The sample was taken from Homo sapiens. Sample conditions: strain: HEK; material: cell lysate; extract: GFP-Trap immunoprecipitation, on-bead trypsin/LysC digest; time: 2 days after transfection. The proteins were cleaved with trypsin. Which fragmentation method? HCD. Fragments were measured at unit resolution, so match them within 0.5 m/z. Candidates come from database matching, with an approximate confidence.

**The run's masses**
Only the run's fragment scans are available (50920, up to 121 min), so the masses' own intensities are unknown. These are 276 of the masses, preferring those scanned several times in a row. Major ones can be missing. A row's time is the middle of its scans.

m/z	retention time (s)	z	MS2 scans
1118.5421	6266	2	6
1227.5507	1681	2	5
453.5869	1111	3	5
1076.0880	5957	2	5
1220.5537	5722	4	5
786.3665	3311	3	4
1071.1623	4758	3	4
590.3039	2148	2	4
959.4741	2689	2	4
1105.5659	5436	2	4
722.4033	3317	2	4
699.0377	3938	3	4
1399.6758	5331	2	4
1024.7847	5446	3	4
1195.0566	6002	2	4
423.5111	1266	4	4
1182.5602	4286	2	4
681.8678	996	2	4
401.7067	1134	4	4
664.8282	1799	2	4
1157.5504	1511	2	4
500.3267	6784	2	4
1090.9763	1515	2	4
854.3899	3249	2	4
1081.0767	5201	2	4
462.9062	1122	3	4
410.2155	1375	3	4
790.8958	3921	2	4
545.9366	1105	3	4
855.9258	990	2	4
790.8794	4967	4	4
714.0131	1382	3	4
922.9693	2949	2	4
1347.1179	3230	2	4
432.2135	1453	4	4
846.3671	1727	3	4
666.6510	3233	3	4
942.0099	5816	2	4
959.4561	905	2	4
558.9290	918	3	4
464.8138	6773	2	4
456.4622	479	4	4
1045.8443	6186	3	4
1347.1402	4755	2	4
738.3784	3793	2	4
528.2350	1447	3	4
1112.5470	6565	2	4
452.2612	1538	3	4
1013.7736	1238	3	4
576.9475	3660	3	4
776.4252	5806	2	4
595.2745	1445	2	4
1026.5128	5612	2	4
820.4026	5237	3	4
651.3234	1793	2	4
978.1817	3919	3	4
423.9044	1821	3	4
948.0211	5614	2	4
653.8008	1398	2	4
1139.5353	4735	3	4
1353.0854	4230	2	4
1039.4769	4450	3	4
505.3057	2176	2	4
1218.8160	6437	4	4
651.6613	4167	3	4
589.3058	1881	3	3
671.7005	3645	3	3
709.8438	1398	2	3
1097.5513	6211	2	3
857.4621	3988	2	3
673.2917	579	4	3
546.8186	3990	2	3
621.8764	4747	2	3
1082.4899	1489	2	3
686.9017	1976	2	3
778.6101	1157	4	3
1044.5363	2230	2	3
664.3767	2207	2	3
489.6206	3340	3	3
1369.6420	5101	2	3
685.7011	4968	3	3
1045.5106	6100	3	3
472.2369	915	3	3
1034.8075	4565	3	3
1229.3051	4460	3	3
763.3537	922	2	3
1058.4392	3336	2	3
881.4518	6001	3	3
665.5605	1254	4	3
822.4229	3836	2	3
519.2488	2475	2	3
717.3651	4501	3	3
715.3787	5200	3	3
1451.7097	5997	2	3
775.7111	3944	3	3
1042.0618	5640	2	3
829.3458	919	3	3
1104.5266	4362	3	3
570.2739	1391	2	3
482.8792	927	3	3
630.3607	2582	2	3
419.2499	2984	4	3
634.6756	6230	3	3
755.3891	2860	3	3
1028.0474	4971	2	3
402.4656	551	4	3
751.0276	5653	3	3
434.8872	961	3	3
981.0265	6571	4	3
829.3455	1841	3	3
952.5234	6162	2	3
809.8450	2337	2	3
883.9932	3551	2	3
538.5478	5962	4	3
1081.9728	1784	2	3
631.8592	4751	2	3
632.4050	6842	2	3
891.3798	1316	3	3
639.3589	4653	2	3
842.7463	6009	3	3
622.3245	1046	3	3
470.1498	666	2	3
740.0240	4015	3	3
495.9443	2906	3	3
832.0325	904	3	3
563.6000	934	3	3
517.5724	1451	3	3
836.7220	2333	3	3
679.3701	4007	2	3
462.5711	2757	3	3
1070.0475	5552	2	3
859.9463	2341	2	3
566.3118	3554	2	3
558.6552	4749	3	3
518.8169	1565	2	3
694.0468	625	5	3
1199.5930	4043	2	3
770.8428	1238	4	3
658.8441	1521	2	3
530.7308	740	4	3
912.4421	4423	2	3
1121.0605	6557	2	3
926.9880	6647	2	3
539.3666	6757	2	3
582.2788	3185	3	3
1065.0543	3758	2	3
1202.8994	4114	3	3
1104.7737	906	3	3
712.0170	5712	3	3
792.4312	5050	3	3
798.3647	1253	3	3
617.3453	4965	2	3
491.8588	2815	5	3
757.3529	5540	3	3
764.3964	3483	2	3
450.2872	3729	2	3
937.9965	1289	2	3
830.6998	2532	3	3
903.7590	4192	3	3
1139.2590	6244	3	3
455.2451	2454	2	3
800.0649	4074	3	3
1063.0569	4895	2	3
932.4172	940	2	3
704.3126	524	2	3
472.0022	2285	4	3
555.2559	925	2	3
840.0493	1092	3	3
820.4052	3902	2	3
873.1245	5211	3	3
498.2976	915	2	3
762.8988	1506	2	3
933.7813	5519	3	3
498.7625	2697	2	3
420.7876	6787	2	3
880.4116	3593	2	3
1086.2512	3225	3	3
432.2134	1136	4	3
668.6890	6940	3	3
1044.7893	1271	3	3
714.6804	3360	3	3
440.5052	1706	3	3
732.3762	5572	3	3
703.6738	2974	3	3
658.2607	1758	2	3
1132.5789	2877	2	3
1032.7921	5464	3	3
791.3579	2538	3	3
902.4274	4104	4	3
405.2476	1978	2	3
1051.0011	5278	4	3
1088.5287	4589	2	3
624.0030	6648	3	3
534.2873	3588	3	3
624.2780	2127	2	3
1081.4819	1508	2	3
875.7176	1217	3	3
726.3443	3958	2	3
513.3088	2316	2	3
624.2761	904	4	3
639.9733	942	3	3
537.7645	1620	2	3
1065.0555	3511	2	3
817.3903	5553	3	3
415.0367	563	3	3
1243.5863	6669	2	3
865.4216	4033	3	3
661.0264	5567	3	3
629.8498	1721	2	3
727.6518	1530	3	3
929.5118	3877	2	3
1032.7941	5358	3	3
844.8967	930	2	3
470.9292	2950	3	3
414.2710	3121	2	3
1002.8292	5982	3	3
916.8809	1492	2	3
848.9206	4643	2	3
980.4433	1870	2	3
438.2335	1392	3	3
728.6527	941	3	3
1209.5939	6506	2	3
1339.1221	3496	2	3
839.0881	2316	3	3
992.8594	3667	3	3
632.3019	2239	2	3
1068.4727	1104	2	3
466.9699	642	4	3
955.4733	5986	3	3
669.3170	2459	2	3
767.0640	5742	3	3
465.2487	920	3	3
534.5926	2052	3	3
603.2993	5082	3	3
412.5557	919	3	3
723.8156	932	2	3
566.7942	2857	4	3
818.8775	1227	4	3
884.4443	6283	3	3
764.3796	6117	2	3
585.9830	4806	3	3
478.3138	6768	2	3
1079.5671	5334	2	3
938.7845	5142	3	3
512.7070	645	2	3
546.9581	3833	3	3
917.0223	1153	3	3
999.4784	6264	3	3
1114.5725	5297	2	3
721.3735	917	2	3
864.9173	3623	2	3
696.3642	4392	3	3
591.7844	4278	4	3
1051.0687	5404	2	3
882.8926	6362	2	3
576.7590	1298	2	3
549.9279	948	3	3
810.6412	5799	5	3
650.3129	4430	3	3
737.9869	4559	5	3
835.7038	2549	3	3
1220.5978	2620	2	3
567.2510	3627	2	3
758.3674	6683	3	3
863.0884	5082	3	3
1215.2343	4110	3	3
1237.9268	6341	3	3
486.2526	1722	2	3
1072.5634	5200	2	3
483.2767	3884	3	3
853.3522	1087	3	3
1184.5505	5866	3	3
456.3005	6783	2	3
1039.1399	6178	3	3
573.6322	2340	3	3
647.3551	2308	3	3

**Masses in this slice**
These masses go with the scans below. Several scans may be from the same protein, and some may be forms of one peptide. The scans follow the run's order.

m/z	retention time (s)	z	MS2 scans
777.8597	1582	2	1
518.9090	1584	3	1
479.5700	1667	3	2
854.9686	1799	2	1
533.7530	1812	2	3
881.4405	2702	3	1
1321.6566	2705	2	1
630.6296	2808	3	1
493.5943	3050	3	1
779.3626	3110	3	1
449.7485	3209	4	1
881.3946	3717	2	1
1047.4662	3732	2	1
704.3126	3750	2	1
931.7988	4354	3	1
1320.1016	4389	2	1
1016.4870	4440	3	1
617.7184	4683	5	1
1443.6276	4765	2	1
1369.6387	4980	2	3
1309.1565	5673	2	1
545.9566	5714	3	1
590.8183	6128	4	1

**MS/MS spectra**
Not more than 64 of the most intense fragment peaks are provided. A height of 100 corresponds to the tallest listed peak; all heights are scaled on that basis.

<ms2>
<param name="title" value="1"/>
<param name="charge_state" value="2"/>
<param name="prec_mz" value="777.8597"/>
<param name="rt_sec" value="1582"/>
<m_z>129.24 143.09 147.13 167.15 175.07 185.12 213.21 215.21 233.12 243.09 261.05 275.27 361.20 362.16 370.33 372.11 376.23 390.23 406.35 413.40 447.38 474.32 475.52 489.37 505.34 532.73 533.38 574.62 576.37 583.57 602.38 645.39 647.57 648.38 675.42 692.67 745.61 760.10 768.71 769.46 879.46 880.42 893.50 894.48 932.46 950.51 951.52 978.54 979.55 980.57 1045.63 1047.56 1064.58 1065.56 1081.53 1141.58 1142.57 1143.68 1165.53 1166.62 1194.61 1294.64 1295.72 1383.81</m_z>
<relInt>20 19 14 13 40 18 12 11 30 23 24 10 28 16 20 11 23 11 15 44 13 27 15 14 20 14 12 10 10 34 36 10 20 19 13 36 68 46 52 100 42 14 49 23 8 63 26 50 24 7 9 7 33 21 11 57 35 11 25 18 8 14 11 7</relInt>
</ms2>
Match: EMETNGPGHQLWR
Reliability: 0.99
Peak annotations: y1+ (175.07), a2+ (233.12), b2-H2O+ (243.09), b2+ (261.05), y2+ (361.20), b3-H2O+ (372.11), b3+ (390.23), y7++ (447.38), y3+ (474.32), y10++ (583.57), y4+ (602.38), parent-H2O++ (768.71), y7+ (893.50), y7+ isotope (894.48), y8-H2O+ (932.46), y8+ (950.51), y8+ isotope (951.52), y9-NH3+ (1047.56), y9+ (1064.58), y9+ isotope (1065.56), b10+ (1081.53), y10+ (1165.53), y10+ isotope (1166.62), b11+ (1194.61), y11+ (1294.64), y11+ isotope (1295.72)

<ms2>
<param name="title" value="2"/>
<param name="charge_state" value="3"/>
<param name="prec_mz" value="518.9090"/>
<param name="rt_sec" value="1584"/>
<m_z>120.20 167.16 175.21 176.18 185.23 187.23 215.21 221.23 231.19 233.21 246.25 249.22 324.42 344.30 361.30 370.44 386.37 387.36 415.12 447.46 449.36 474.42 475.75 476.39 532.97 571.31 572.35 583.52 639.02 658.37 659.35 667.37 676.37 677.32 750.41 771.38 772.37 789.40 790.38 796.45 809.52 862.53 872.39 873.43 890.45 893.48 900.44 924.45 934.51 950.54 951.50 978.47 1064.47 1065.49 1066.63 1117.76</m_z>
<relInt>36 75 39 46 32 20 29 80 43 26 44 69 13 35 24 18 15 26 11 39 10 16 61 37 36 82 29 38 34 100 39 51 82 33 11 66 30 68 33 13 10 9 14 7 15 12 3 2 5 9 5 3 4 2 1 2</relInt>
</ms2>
The same neutral mass as scan 1, at another charge and at about the same time. Shared peaks include that scan's y1+, y2+, y3+, y7+, y7++, y8+, y9+ and y10++.
Match: EMETNGPGHQLWR
Reliability: 0.99
Peak annotations: y1+ (175.21), a2+ (233.21), y2+ (361.30), y5++ (370.44), y7++ (447.46), y3+ (474.42), y8++ (475.75), y9++ (532.97), y10++ (583.52), y6+ (796.45), y7+ (893.48), y8+ (950.54), y8+ isotope (951.50), y9+ (1064.47), y9+ isotope (1065.49)

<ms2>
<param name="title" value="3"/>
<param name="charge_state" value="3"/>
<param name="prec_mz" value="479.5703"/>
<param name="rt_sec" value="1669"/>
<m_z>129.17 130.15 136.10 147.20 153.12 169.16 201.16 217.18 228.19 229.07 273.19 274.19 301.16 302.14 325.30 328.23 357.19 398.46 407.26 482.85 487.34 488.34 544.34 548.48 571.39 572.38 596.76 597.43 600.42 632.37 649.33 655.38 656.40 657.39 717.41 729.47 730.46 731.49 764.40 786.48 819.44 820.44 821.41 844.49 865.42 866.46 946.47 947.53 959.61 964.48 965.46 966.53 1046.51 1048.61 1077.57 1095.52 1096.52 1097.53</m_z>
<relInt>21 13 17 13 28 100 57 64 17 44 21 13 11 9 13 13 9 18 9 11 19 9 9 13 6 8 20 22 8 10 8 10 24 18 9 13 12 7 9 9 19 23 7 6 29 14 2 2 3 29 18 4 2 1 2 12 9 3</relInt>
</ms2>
Match: LMPMVTDNKMEK
Reliability: 0.99
Peak annotations: y1-H2O+ (129.17), y1+ (147.20), a2+ (217.18), y5++ (325.30), b6-H2O++ (328.23), y10+++ (398.46), y3+ (407.26), y8++ (482.85), a5+ (544.34), y9++ (548.48), b5+ (572.38), y10++ (596.76), y5-NH3+ (632.37), y5+ (649.33), b6-H2O+ (655.38), y6+ (764.40), y7+ (865.42), y7+ isotope (866.46), y8-H2O+ (946.47), y8-NH3+ (947.53), y8+ (964.48), y8+ isotope (965.46), y9+ (1095.52), y9+ isotope (1096.52)

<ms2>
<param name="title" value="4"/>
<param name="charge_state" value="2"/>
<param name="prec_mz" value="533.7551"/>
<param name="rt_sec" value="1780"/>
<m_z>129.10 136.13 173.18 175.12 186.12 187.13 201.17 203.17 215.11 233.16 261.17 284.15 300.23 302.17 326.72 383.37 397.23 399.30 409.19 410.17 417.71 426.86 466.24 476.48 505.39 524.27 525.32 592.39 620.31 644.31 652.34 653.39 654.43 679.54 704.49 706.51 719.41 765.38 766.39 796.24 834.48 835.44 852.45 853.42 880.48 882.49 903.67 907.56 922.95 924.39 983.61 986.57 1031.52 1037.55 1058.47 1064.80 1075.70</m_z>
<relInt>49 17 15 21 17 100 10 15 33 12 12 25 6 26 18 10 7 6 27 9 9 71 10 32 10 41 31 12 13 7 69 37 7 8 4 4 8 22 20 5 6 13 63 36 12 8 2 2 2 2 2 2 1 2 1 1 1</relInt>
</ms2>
Match: DVSLKDCMR
Reliability: 0.90
Peak annotations: y1+ (175.12), a2+ (187.13), b2+ (215.11), b3-H2O+ (284.15), b3+ (302.17), y5++ (326.72), y6++ (383.37), b4-H2O+ (397.23), y3+ (409.19), y3+ isotope (410.17), y7-H2O++ (417.71), y7++ (426.86), y8++ (476.48), y4+ (524.27), y5+ (652.34), y5+ isotope (653.39), y6+ (765.38), y7-H2O+ (834.48), y7-NH3+ (835.44), y7+ (852.45), y7+ isotope (853.42)

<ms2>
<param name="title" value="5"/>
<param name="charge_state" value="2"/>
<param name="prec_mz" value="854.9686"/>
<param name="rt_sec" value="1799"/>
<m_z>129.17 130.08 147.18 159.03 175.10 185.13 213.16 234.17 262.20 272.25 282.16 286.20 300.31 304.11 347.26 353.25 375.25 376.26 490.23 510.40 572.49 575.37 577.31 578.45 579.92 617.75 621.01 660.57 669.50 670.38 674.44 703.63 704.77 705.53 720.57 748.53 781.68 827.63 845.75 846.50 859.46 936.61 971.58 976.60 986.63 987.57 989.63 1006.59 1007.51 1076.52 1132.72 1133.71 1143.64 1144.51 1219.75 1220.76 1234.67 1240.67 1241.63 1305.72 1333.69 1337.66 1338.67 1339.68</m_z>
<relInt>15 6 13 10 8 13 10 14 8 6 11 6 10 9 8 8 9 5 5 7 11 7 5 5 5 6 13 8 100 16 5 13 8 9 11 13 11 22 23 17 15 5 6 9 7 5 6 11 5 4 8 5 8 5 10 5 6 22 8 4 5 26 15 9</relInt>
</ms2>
Match: STDWSGVKKPIYLSK
Reliability: 0.99
Peak annotations: y1-H2O+ (129.17), y1+ (147.18), immonium W (159.03), y2+ (234.17), b3-H2O+ (286.20), b3+ (304.11), y3+ (347.26), b4+ (490.23), y4+ (510.40), b5+ (577.31), y12++ (703.63), y6+ (720.57), parent-H2O++ (845.75), b9-H2O+ (971.58), y8+ (976.60), b9+ (989.63), y10+ (1132.72), y10+ isotope (1133.71), y11+ (1219.75), y11+ isotope (1220.76)

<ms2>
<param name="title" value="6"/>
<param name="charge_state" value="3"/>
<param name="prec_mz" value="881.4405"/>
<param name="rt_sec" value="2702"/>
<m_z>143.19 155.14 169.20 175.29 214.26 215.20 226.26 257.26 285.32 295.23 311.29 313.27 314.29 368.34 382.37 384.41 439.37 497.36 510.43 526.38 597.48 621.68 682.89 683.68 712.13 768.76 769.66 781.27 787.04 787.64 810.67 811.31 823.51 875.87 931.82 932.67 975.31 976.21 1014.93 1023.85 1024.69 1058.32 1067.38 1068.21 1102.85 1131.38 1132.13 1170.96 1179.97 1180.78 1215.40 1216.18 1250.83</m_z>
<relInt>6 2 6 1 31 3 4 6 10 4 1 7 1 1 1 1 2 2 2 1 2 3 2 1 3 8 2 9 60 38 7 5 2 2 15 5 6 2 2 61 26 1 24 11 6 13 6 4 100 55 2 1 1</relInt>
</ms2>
Match: AAAAPGASPSPGGDAAWSEAGPGPRPLAR
Reliability: 0.90
Peak annotations: b2+ (143.19), b3+ (214.26), a4+ (257.26), b4+ (285.32), b7+ (510.43), b8+ (597.48), y19+++ (621.68), y21+++ (682.89), y22+++ (712.13), y15++ (768.76), y25+++ (787.04), y26+++ (810.67), parent-H2O+++ (875.87), y19++ (931.82), y20++ (975.31), y21++ (1023.85), y22++ (1067.38), y24++ (1131.38), y25++ (1179.97)

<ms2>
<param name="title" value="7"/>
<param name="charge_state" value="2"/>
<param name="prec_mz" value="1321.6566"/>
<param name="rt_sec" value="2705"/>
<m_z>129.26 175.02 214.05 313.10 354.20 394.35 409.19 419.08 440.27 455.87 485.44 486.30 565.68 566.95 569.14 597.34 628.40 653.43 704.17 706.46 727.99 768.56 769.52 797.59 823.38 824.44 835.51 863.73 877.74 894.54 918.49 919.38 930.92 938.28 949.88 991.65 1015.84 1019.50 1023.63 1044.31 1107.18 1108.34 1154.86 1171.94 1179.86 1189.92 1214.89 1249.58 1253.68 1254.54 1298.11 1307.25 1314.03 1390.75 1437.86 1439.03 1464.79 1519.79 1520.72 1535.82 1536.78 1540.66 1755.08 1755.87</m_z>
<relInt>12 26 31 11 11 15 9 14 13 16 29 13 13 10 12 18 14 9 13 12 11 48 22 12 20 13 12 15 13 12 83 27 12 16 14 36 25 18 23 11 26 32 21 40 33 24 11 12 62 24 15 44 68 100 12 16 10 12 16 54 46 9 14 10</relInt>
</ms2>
Same neutral mass as scan 6, at another charge and at about the same time. Shared peaks include that scan's b3+, b8+, y15++, y21++ and y25++.
Match: AAAAPGASPSPGGDAAWSEAGPGPRPLAR
Reliability: 0.90
Peak annotations: y1+ (175.02), b3+ (214.05), a5+ (354.20), a8+ (569.14), b8+ (597.34), y15++ (768.56), y10+ (991.65), y21++ (1023.63), y25++ (1179.86), b16+ (1249.58), y14+ (1464.79), y15+ (1535.82), y15+ isotope (1536.78)

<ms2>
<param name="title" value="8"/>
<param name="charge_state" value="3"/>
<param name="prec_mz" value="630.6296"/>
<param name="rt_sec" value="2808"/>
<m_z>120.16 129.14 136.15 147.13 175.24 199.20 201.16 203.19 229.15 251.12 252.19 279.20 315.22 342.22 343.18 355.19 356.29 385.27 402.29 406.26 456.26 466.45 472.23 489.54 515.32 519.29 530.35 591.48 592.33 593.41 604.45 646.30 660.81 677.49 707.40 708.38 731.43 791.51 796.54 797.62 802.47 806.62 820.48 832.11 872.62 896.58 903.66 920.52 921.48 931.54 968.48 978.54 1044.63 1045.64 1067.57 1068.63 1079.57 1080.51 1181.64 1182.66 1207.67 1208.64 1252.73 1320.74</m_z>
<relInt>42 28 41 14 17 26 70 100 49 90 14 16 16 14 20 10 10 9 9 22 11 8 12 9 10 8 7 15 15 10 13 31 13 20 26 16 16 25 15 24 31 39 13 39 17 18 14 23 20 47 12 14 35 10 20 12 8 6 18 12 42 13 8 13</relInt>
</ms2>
Match: FMEETANFESNAIMKK
Reliability: 0.99
Peak annotations: immonium F (120.16), y1-H2O+ (129.14), y1+ (147.13), a2+ (251.12), b2+ (279.20), y3+ (406.26), y10++ (591.48), y12++ or b12-H2O++ (677.49), y7+ (791.51), y14-H2O++ (797.62), y14++ (806.62), b15++ (872.62), y8+ (920.52), y9+ (1067.57), y9+ isotope (1068.63), y10+ (1181.64), y10+ isotope (1182.66), y11+ (1252.73)

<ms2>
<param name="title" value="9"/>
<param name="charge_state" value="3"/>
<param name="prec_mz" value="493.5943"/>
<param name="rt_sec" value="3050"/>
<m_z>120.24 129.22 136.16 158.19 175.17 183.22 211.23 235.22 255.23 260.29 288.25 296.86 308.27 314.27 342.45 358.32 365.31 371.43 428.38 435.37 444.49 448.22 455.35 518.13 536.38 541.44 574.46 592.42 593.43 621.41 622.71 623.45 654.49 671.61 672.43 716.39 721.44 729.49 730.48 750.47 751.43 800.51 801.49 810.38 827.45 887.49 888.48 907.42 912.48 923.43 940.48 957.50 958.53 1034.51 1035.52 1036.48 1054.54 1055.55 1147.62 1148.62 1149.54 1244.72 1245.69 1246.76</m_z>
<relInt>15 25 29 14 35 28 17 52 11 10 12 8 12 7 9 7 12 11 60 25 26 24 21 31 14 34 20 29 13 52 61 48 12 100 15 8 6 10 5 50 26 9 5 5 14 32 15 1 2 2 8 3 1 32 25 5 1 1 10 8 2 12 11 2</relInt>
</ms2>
Match: HPPIFHEWFLR
Reliability: 0.99
Peak annotations: immonium F (120.24), y1-NH3+ (158.19), y1+ (175.17), b2+ (235.22), y2+ (288.25), b5++ or y6+++ (296.86), b3-H2O+ (314.27), b6++ (365.31), y3+ (435.37), y6++ (444.49), y10+++ (448.22), y7++ (518.13), y8++ (574.46), b5+ (592.42), b5+ isotope (593.43), y4+ (621.41), y9++ (622.71), y10++ (671.61), b6+ (729.49), b6+ isotope (730.48), y5+ (750.47), y5+ isotope (751.43), y6+ (887.49), y6+ isotope (888.48), y7+ (1034.51), y7+ isotope (1035.52), y8+ (1147.62), y8+ isotope (1148.62), y9+ (1244.72), y9+ isotope (1245.69)

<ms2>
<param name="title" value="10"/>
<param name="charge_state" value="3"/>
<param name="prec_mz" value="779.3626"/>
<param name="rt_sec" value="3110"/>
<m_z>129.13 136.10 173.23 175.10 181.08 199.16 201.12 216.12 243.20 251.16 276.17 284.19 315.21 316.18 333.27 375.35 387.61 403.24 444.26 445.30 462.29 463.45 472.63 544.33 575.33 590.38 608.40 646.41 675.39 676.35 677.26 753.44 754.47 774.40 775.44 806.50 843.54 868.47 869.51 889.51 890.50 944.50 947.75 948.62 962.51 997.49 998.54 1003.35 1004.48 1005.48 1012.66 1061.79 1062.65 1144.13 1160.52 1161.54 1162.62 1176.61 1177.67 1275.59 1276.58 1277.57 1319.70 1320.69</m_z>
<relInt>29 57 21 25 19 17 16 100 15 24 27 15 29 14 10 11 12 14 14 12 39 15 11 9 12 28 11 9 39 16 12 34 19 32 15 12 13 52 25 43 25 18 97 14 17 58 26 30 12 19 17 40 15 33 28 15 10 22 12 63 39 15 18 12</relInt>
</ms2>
Match: NKVDSMVSTVDYEDYQSVTR
Reliability: 0.99
Peak annotations: immonium Y (136.10), y1+ (175.10), b2+ (243.20), y2+ (276.17), y3+ (375.35), y4-H2O+ (444.26), y4+ (462.29), y4+ isotope (463.45), b5+ (544.33), y5+ (590.38), b6+ (675.39), b6+ isotope (676.35), y6+ (753.44), y6+ isotope (754.47), b7+ (774.40), b7+ isotope (775.44), y7+ (868.47), y7+ isotope (869.51), b9-H2O+ (944.50), b9+ (962.51), y8+ (997.49), y8+ isotope (998.54), y9+ (1160.52), y9+ isotope (1161.54), b11+ (1176.61), b11+ isotope (1177.67), y10+ (1275.59), y10+ isotope (1276.58)

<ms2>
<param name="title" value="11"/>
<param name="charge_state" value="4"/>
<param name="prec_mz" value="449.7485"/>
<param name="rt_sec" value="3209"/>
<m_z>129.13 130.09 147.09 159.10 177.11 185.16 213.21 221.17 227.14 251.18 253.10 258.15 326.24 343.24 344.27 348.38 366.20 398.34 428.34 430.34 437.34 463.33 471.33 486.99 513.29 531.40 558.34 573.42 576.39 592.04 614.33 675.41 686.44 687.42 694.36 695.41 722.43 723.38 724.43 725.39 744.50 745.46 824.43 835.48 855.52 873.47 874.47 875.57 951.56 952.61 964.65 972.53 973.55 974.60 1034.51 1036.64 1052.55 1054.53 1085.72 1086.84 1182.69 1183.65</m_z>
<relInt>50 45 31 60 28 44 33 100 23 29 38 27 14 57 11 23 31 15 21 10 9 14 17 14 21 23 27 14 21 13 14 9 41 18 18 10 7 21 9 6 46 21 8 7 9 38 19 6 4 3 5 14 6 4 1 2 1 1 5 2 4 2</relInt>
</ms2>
Match: TFLHDPLVEWSKPVK
Reliability: 0.99
Peak annotations: y1-H2O+ (129.13), y1+ (147.09), immonium W (159.10), a2+ (221.17), y3-NH3+ (326.24), y3+ (343.24), y7-H2O++ (428.34), y7++ (437.34), y4+ (471.33), y8++ (486.99), y5+ (558.34), y10++ (592.04), b5+ (614.33), y6+ (744.50), y6+ isotope (745.46), b7+ (824.43), y7+ (873.47), y7+ isotope (874.47), y8+ (972.53), y8+ isotope (973.55), b9-H2O+ (1034.51), b9+ (1052.55), y9+ (1085.72), y9+ isotope (1086.84), y10+ (1182.69), y10+ isotope (1183.65)

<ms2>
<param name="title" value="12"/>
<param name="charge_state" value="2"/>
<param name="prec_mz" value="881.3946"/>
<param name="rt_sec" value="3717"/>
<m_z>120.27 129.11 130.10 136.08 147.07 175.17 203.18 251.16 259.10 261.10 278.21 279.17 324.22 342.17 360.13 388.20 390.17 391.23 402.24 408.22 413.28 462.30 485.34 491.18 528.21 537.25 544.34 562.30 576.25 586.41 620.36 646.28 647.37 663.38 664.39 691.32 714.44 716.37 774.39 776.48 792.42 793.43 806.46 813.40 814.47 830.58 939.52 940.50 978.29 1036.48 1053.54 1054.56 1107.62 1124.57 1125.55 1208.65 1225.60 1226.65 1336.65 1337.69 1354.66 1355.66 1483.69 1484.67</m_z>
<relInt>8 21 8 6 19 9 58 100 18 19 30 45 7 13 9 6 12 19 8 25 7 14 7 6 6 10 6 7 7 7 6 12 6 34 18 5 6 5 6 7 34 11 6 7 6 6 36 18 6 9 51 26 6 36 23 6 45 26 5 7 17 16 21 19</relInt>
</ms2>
Compared with scan 8, the neutral mass is about 128.09 Da lighter. Recurring here: scan 8's b2+ and y1+. Shifted by that mass: scan 8's y3+ to 278.21 (y2+ here), y7+ to 663.38 (y6+ here), y8+ to 792.42 (y7+ here), y9+ to 939.52 (y8+ here), y10+ to 1053.54 (y9+ here).
Match: FMEETANFESNAIMK
Reliability: 0.99
Peak annotations: y1-H2O+ (129.11), y1+ (147.07), a2+ (251.16), b2-H2O+ (261.10), y2+ (278.21), b2+ (279.17), b3-H2O+ (390.17), y3+ (391.23), b3+ (408.22), y4+ (462.30), b4+ (537.25), y5+ (576.25), b5-H2O+ (620.36), y6-NH3+ (646.28), y6-NH3+ isotope (647.37), y6+ (663.38), y6+ isotope (664.39), b6-H2O+ (691.32), y7-H2O+ (774.39), y7+ (792.42), y7+ isotope (793.43), b7-NH3+ (806.46), y8+ (939.52), y8+ isotope (940.50), y9-NH3+ (1036.48), y9+ (1053.54), y9+ isotope (1054.56), y10-NH3+ (1107.62), y10+ (1124.57), y10+ isotope (1125.55), y11-NH3+ (1208.65), y11+ (1225.60), y11+ isotope (1226.65), y12-H2O+ (1336.65), y12-NH3+ (1337.69), y12+ (1354.66), y12+ isotope (1355.66), y13+ (1483.69), b13+ (1484.67)

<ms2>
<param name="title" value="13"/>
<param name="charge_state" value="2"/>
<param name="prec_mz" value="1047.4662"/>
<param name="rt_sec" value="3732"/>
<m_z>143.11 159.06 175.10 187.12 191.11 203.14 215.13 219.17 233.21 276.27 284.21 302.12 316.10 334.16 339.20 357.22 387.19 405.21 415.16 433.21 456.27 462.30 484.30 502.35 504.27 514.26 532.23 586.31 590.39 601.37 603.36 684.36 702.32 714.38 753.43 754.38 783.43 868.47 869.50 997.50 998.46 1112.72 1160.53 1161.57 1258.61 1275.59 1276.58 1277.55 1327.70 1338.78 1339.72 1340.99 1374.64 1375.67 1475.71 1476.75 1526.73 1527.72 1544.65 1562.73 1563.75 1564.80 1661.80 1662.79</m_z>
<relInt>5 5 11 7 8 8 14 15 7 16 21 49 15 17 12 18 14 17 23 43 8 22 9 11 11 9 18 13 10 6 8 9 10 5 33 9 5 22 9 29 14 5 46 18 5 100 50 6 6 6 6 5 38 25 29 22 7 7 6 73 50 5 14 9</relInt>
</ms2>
Relative to scan 10, this peptide measures about 242.15 Da lighter. Shared peaks include scan 10's y2+, y4+, y5+, y6+, y7+, y8+, y9+ and y10+. Shifted by that mass: scan 10's b5+ to 302.12 (b3+ here), b6+ to 433.21 (b4+ here), b7+ to 532.23 (b5+ here).
Match: VDSMVSTVDYEDYQSVTR
Reliability: 0.99
Peak annotations: y1+ (175.10), a2+ (187.12), b2+ (215.13), y2+ (276.27), b3-H2O+ (284.21), b3+ (302.12), y3-H2O+ (357.22), a4+ (405.21), b4-H2O+ (415.16), b4+ (433.21), y4+ (462.30), a5+ (504.27), b5-H2O+ (514.26), b5+ (532.23), y5+ (590.39), b6-H2O+ (601.37), b7-H2O+ (702.32), y6+ (753.43), y6+ isotope (754.38), y7+ (868.47), y7+ isotope (869.50), y8+ (997.50), y8+ isotope (998.46), y9+ (1160.53), y9+ isotope (1161.57), y10-NH3+ (1258.61), y10+ (1275.59), y10+ isotope (1276.58), y11+ (1374.64), y11+ isotope (1375.67), y12+ (1475.71), y12+ isotope (1476.75), y13-H2O+ (1544.65), y13+ (1562.73), y13+ isotope (1563.75), y14+ (1661.80), y14+ isotope (1662.79)

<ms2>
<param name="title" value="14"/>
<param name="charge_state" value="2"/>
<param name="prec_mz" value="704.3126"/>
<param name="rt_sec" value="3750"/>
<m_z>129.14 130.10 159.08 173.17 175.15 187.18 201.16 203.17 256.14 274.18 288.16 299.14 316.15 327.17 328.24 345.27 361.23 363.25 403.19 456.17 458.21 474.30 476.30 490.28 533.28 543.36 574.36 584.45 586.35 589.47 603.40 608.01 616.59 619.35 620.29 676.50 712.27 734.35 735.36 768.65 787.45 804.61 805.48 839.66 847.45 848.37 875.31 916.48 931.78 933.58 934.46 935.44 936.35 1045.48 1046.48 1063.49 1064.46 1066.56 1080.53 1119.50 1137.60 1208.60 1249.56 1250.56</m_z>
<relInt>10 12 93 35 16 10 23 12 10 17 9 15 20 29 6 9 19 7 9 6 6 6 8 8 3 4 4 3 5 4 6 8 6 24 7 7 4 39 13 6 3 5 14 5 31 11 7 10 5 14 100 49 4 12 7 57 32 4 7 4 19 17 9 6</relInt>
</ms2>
Match: ASWESLDEEWR
Reliability: 0.99
Peak annotations: y1+ (175.15), b3-H2O+ (327.17), b3+ (345.27), y2+ (361.23), b4-H2O+ (456.17), b4+ (474.30), y3+ (490.28), a5+ (533.28), b5-H2O+ (543.36), y4+ (619.35), y4+ isotope (620.29), y5+ (734.35), y5+ isotope (735.36), y6+ (847.45), y6+ isotope (848.37), y7-H2O+ (916.48), y7+ (934.46), y7+ isotope (935.44), y8-H2O+ (1045.48), y8+ (1063.49), y8+ isotope (1064.46), y9+ (1249.56), y9+ isotope (1250.56)

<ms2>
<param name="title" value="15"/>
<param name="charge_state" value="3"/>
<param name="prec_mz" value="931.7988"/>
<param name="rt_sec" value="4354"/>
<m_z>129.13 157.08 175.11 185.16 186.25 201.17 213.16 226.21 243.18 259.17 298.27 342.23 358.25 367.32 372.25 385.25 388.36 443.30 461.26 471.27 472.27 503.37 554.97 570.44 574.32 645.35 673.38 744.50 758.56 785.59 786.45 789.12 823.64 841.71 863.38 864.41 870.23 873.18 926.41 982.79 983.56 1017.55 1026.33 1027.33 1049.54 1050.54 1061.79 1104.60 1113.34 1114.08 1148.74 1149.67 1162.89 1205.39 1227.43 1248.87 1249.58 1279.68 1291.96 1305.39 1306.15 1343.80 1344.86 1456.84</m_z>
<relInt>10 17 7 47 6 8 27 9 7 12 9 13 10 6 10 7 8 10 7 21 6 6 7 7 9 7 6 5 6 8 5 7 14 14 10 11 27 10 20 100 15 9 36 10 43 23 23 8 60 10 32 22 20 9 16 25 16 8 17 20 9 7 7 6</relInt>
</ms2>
Match: ALLSLNKRPDYNEMVGECWLQSAR
Reliability: 0.90
Peak annotations: y1-H2O+ or a2+ (157.08), y1+ (175.11), b2+ (185.16), b3+ (298.27), b4-H2O+ (367.32), b4+ (385.25), y4-H2O+ (443.30), y4+ (461.26), b10++ (554.97), y5+ (574.32), b14++ (823.64), y7+ (863.38), b15++ (873.18), b18++ (1017.55), y9+ (1049.54), y9+ isotope (1050.54), y10+ or y19++ (1148.74), y20++ (1205.39), y21++ (1248.87), y11+ (1279.68), y22++ (1305.39)

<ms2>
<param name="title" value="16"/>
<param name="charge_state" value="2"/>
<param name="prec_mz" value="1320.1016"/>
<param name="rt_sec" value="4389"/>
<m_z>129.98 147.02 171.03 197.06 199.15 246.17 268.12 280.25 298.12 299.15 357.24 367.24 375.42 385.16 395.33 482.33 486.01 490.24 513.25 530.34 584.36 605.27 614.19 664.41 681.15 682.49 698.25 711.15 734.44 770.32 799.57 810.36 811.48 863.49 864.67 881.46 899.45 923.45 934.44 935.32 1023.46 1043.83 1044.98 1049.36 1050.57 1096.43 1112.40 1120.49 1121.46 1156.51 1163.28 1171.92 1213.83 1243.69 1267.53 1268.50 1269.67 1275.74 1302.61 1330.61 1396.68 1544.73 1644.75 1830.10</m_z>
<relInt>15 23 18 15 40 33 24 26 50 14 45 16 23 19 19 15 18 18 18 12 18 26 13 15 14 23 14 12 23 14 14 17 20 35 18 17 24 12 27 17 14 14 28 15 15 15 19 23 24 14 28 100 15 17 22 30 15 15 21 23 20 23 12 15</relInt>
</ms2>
Match: TPVPSTVQANTFEFADAEEDDEVK
Reliability: 0.99
Peak annotations: y1+ (147.02), a2+ (171.03), b2+ (199.15), y2+ (246.17), b3-H2O+ (280.25), b3+ (298.12), y3-H2O+ (357.24), a4+ (367.24), y3+ (375.42), b4+ (395.33), b5+ (482.33), y4+ (490.24), y5+ (605.27), b7-H2O+ (664.41), b7+ (682.49), y6+ (734.44), b8+ (810.36), y7+ (863.49), y7+ isotope (864.67), b9+ (881.46), y8+ (934.44), y8+ isotope (935.32), y9+ (1049.36), b11+ (1096.43), y10+ (1120.49), y21++ (1171.92), b12+ (1243.69), y11+ (1267.53), y12+ (1396.68), y14+ (1644.75)

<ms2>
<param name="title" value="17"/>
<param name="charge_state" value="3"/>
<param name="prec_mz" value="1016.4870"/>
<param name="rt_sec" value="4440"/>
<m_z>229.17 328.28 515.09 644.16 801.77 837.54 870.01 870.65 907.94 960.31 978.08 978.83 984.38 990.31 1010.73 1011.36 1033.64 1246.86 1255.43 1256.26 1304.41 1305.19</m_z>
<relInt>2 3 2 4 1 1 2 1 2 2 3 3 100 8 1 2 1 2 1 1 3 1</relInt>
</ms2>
Match: VEVLPQARAS(+79.97)WESLDEEWRAPQAGSR
Reliability: 0.60
Also possible: VEVLPQARASWES(+79.97)LDEEWRAPQAGSR (prob. 0.15); VEVLPQARASWESLDEEWRAPQAGS(+79.97)R (prob. 0.05)
Peak annotations (top candidate): b2+ (229.17), b3+ (328.28), y9++ (515.09), y11++ (644.16), y22+++ (870.01), y24-H3PO4+++ (907.94), b10-H3PO4+ (1033.64), y22++ (1304.41)

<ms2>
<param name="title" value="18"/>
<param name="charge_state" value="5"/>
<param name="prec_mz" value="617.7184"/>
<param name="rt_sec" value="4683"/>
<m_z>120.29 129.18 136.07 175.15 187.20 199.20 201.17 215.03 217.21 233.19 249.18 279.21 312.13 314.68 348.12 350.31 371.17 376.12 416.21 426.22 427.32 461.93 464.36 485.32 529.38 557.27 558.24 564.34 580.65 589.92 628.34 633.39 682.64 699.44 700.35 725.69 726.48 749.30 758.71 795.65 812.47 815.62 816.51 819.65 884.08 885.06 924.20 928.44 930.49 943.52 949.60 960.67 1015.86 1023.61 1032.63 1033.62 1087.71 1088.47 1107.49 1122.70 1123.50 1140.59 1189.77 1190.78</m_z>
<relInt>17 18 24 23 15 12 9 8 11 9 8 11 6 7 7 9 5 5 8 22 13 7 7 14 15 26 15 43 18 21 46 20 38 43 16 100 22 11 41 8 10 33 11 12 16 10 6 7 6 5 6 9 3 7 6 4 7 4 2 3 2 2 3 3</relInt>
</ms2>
Match: ALRELDRFSVLNSQHMFEVLAAMNHR
Reliability: 0.99
Peak annotations: y1+ (175.15), y4++ (279.21), y2+ (312.13), y5++ (314.68), y3+ (426.22), y4+ (557.27), y5+ (628.34), y16+++ or b16+++ (633.39), b17+++ (682.64), y6+ (699.44), y6+ isotope (700.35), b18+++ (725.69), b19+++ (758.71), y7+ (812.47), b14++ (815.62), b15++ or y15-H2O++ (884.08), b18++ (1087.71)

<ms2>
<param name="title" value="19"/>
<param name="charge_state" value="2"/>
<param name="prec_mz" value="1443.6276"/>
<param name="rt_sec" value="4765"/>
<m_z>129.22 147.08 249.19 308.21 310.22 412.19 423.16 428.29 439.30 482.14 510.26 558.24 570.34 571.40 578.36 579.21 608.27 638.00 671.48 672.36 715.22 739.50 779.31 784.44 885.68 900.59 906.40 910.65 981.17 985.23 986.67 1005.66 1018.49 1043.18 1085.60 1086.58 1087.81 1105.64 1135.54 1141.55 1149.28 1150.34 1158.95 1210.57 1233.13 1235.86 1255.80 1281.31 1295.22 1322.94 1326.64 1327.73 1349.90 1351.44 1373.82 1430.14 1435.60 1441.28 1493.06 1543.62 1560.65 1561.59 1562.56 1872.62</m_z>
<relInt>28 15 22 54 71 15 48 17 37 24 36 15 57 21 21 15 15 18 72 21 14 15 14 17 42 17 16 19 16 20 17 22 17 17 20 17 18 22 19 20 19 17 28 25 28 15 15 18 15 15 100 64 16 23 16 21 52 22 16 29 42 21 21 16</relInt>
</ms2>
Match: LGHMACM[+15.9949]VENE[-18.0106]CEDPSQETITFLYK
Reliability: 0.10
Also possible: LGHMACM[+15.9949]VENECE[-18.0106]DPSQETITFLYK (prob. 0.10); LGHMACM[+15.9949]VE[-18.0106]NECEDPSQETITFLYK (prob. 0.10); LGHMACM[+15.9949]VENECED[-18.0106]PSQETITFLYK (prob. 0.10)
Peak annotations (top candidate): y1-H2O+ (129.22), y1+ (147.08), b3+ (308.21), y2+ (310.22), y3+ (423.16), b4+ (439.30), a5+ (482.14), b5+ (510.26), y4+ (570.34), y4+ isotope (571.40), y5+ (671.48), y5+ isotope (672.36), y6+ (784.44), y7+ (885.68), y17-H2O++ (1005.66), b10-NH3+ (1085.60), b10-NH3+ isotope (1086.58), b21++ (1158.95), y11+ (1326.64), y11+ isotope (1327.73), parent-NH3++ (1435.60), b14-NH3+ (1543.62), b14+ (1560.65), b14+ isotope (1561.59), b17+ (1872.62)

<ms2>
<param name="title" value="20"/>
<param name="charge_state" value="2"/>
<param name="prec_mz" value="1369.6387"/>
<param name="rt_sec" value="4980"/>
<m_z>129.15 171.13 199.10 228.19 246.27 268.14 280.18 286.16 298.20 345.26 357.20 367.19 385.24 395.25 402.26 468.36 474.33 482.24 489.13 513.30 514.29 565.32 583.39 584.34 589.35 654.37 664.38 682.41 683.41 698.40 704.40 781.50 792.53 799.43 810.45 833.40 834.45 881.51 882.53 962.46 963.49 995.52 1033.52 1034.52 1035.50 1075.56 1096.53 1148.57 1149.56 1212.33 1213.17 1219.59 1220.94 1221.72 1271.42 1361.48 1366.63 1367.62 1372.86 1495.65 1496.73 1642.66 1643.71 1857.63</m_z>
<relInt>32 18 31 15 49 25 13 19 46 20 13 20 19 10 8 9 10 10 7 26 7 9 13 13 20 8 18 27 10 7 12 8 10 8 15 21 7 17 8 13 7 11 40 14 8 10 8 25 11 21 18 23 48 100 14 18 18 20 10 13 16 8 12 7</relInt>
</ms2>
Compared with scan 16, the neutral mass is about 99.07 Da heavier. Recurring here: that scan's b2+, b3+, b4+, b5+, b7+, b8+, b9+ and b11+. Moved by the same mass: scan 16's y1+ to 246.27 (y2+ here), y2+ to 345.26 (y3+ here), y3+ to 474.33 (y4+ here), y4+ to 589.35 (y5+ here), y5+ to 704.40 (y6+ here).
Match: TPVPSTVQANTFEFADAEEDDEVKV
Reliability: 0.99
Peak annotations: a2+ (171.13), b2+ (199.10), y2-H2O+ (228.19), y2+ (246.27), b3-H2O+ (280.18), b3+ (298.20), y3+ (345.26), a4+ (367.19), b4+ (395.25), y4+ (474.33), b5+ (482.24), b6-H2O+ (565.32), b6+ (583.39), y5+ (589.35), a7+ (654.37), b7-H2O+ (664.38), b7+ (682.41), b7+ isotope (683.41), y6+ (704.40), b8-H2O+ (792.53), b8+ (810.45), y7+ (833.40), y7+ isotope (834.45), b9+ (881.51), b9+ isotope (882.53), y8+ (962.46), y8+ isotope (963.49), b10+ (995.52), y9+ (1033.52), y9+ isotope (1034.52), b11+ (1096.53), y10+ (1148.57), y10+ isotope (1149.56), y22-H2O++ (1212.33), y11+ (1219.59), y22++ (1220.94), y12+ (1366.63), y12+ isotope (1367.62), y13+ (1495.65), y14+ (1642.66)

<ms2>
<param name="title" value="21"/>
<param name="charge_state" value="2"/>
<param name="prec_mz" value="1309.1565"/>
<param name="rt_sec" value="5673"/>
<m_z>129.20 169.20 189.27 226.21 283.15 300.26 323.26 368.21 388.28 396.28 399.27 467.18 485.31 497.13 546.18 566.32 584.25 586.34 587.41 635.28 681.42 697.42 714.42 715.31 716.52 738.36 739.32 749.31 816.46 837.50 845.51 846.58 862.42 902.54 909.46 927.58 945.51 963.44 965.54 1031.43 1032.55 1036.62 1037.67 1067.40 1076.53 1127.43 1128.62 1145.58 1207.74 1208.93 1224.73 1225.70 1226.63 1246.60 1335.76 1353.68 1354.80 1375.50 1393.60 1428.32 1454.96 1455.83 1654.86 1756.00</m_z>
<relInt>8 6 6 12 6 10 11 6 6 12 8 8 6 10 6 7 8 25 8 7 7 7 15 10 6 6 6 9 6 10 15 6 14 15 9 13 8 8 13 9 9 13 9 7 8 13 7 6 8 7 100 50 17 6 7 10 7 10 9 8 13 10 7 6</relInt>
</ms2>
Match: FSCEPAGGLTSLTEPPKGPGFGVQAGL
Reliability: 0.90
Peak annotations: y2+ (189.27), y4+ (388.28), b4+ (467.18), b5-H2O+ (546.18), b6+ (635.28), b8+ (749.31), y9+ (845.51), y9+ isotope (846.58), b9+ (862.42), y10+ (902.54), b10-H2O+ (945.51), b10+ (963.44), b11-H2O+ (1032.55), b12-H2O+ (1145.58), y13-NH3+ (1207.74), y13-NH3+ isotope (1208.93), y13+ (1224.73), y13+ isotope (1225.70), b13-H2O+ (1246.60), y14-H2O+ (1335.76), y14+ (1353.68), y14+ isotope (1354.80), b14+ (1393.60), y15+ (1454.96), y15+ isotope (1455.83), y17+ (1654.86), y18+ (1756.00)

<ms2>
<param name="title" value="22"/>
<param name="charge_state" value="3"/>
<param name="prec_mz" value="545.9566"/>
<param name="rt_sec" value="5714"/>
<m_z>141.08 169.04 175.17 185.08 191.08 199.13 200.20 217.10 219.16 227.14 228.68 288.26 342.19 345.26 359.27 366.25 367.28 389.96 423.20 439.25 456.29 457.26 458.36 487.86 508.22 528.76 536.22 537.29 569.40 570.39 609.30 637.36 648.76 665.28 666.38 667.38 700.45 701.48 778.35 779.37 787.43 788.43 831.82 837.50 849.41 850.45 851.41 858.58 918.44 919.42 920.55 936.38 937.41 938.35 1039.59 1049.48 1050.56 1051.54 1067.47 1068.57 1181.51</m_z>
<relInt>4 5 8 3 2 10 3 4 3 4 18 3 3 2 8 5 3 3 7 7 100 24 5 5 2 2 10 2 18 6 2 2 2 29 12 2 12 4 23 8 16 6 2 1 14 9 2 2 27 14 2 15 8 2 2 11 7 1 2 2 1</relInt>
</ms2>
Match: (+42.01)-GEHGLELASMIPALR
Reliability: 0.99
Peak annotations: y1+ (175.17), y4++ (228.68), y2+ (288.26), y3-NH3+ (342.19), y3+ (359.27), b3+ (366.25), b7++ (389.96), b4+ (423.20), y4-NH3+ (439.25), y4+ (456.29), y4+ isotope (457.26), a5+ (508.22), b5+ (536.22), b5+ isotope (537.29), y5+ (569.40), y5+ isotope (570.39), b6+ (665.28), b6+ isotope (666.38), y6+ (700.45), y6+ isotope (701.48), b7+ (778.35), b7+ isotope (779.37), y7+ (787.43), y7+ isotope (788.43), b8+ (849.41), b8+ isotope (850.45), y8+ (858.58), b9-H2O+ (918.44), b9-H2O+ isotope (919.42), b9+ (936.38), b9+ isotope (937.41), b10-H2O+ (1049.48), b10-H2O+ isotope (1050.56), b10+ (1067.47)

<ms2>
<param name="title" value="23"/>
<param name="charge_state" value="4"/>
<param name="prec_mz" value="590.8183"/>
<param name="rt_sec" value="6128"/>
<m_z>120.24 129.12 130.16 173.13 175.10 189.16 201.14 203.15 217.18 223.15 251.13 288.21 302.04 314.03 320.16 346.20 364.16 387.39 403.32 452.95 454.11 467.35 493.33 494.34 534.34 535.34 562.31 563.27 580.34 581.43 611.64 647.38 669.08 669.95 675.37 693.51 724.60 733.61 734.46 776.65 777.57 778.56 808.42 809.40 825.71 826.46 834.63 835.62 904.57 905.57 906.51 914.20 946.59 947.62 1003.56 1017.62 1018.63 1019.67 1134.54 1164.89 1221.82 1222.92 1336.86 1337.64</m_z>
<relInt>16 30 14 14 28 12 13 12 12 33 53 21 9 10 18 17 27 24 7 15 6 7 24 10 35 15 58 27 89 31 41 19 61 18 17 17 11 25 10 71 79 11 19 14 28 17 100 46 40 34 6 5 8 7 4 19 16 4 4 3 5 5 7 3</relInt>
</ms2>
Match: HILESLDSEDGFIKELFVLR
Reliability: 0.99
Peak annotations: y1+ (175.10), a2+ (223.15), b2+ (251.13), y2+ (288.21), b3-H2O+ (346.20), b3+ (364.16), y3+ (387.39), y7++ (452.95), b4+ (493.33), b4+ isotope (494.34), y4+ (534.34), y4+ isotope (535.34), b5-H2O+ (562.31), b5-H2O+ isotope (563.27), b5+ (580.34), b5+ isotope (581.43), y10++ (611.64), y5+ (647.38), y11++ (669.08), b6-H2O+ (675.37), b6+ (693.51), y12-H2O++ (724.60), y12++ (733.61), y6+ or y13++ (776.65), b7+ (808.42), y14++ (834.63), y7+ (904.57), b16++ (914.20), y8+ (1017.62), y9+ (1164.89), y10+ (1221.82), y11+ (1336.86)

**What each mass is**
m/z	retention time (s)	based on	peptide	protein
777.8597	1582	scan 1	EMETNGPGHQLWR	ATR
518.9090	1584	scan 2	EMETNGPGHQLWR	ATR
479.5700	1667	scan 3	LMPMVTDNKMEK	ATR
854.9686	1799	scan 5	STDWSGVKKPIYLSK	ATR
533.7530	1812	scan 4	DVSLKDCMR	MSH6
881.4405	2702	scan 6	AAAAPGASPSPGGDAAWSEAGPGPRPLAR	MSH6
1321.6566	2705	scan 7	AAAAPGASPSPGGDAAWSEAGPGPRPLAR	MSH6
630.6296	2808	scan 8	FMEETANFESNAIMKK	ATR
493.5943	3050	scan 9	HPPIFHEWFLR	ATR
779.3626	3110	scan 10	NKVDSMVSTVDYEDYQSVTR	ATR
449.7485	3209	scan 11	TFLHDPLVEWSKPVK	ATR
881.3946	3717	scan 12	FMEETANFESNAIMK	ATR
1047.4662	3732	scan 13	VDSMVSTVDYEDYQSVTR	ATR
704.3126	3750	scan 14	ASWESLDEEWR	CDC42EP1
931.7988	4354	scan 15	ALLSLNKRPDYNEMVGECWLQSAR	ATR
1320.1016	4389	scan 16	TPVPSTVQANTFEFADAEEDDEVK	CDC42EP1
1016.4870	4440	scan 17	VEVLPQARAS(+79.97)WESLDEEWRAPQAGSR (uncertain)	CDC42EP1, if the peptide is right
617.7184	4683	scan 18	ALRELDRFSVLNSQHMFEVLAAMNHR	FASTKD2
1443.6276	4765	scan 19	LGHMACM[+15.9949]VENE[-18.0106]CEDPSQETITFLYK (only a guess)	MSH6, if the peptide is right
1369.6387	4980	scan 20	TPVPSTVQANTFEFADAEEDDEVKV	CDC42EP1
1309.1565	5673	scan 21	FSCEPAGGLTSLTEPPKGPGFGVQAGL	NDUFV2
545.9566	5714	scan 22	(+42.01)-GEHGLELASMIPALR	ATR
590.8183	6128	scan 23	HILESLDSEDGFIKELFVLR	ATR

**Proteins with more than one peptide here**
- Scans 1, 2, 3, 5, 8, 9, 10, 11, 12, 13, 15, 22 and 23: 12 peptides of Serine/threonine-protein kinase ATR (ATR, Q13535). These scans cover residues 2-16, 830-849, 1432-1444, 1468-1482, 1612-1631, 1906-1929, 2009-2024, 2049-2060, 2432-2442 and 2556-2570 of its 2644 residues.
- Scans 4, 6 and 7: 2 peptides of DNA mismatch repair protein Msh6 (MSH6, P52701). These scans cover residues 34-62 and 1026-1034 of its 1360 residues. Scan 19 may belong here too.
- Scans 14, 16 and 20: 3 peptides of Cdc42 effector protein 1 (CDC42EP1, Q00587). These scans cover residues 349-359 and 367-391 of its 391 residues. Scan 17 may belong here too.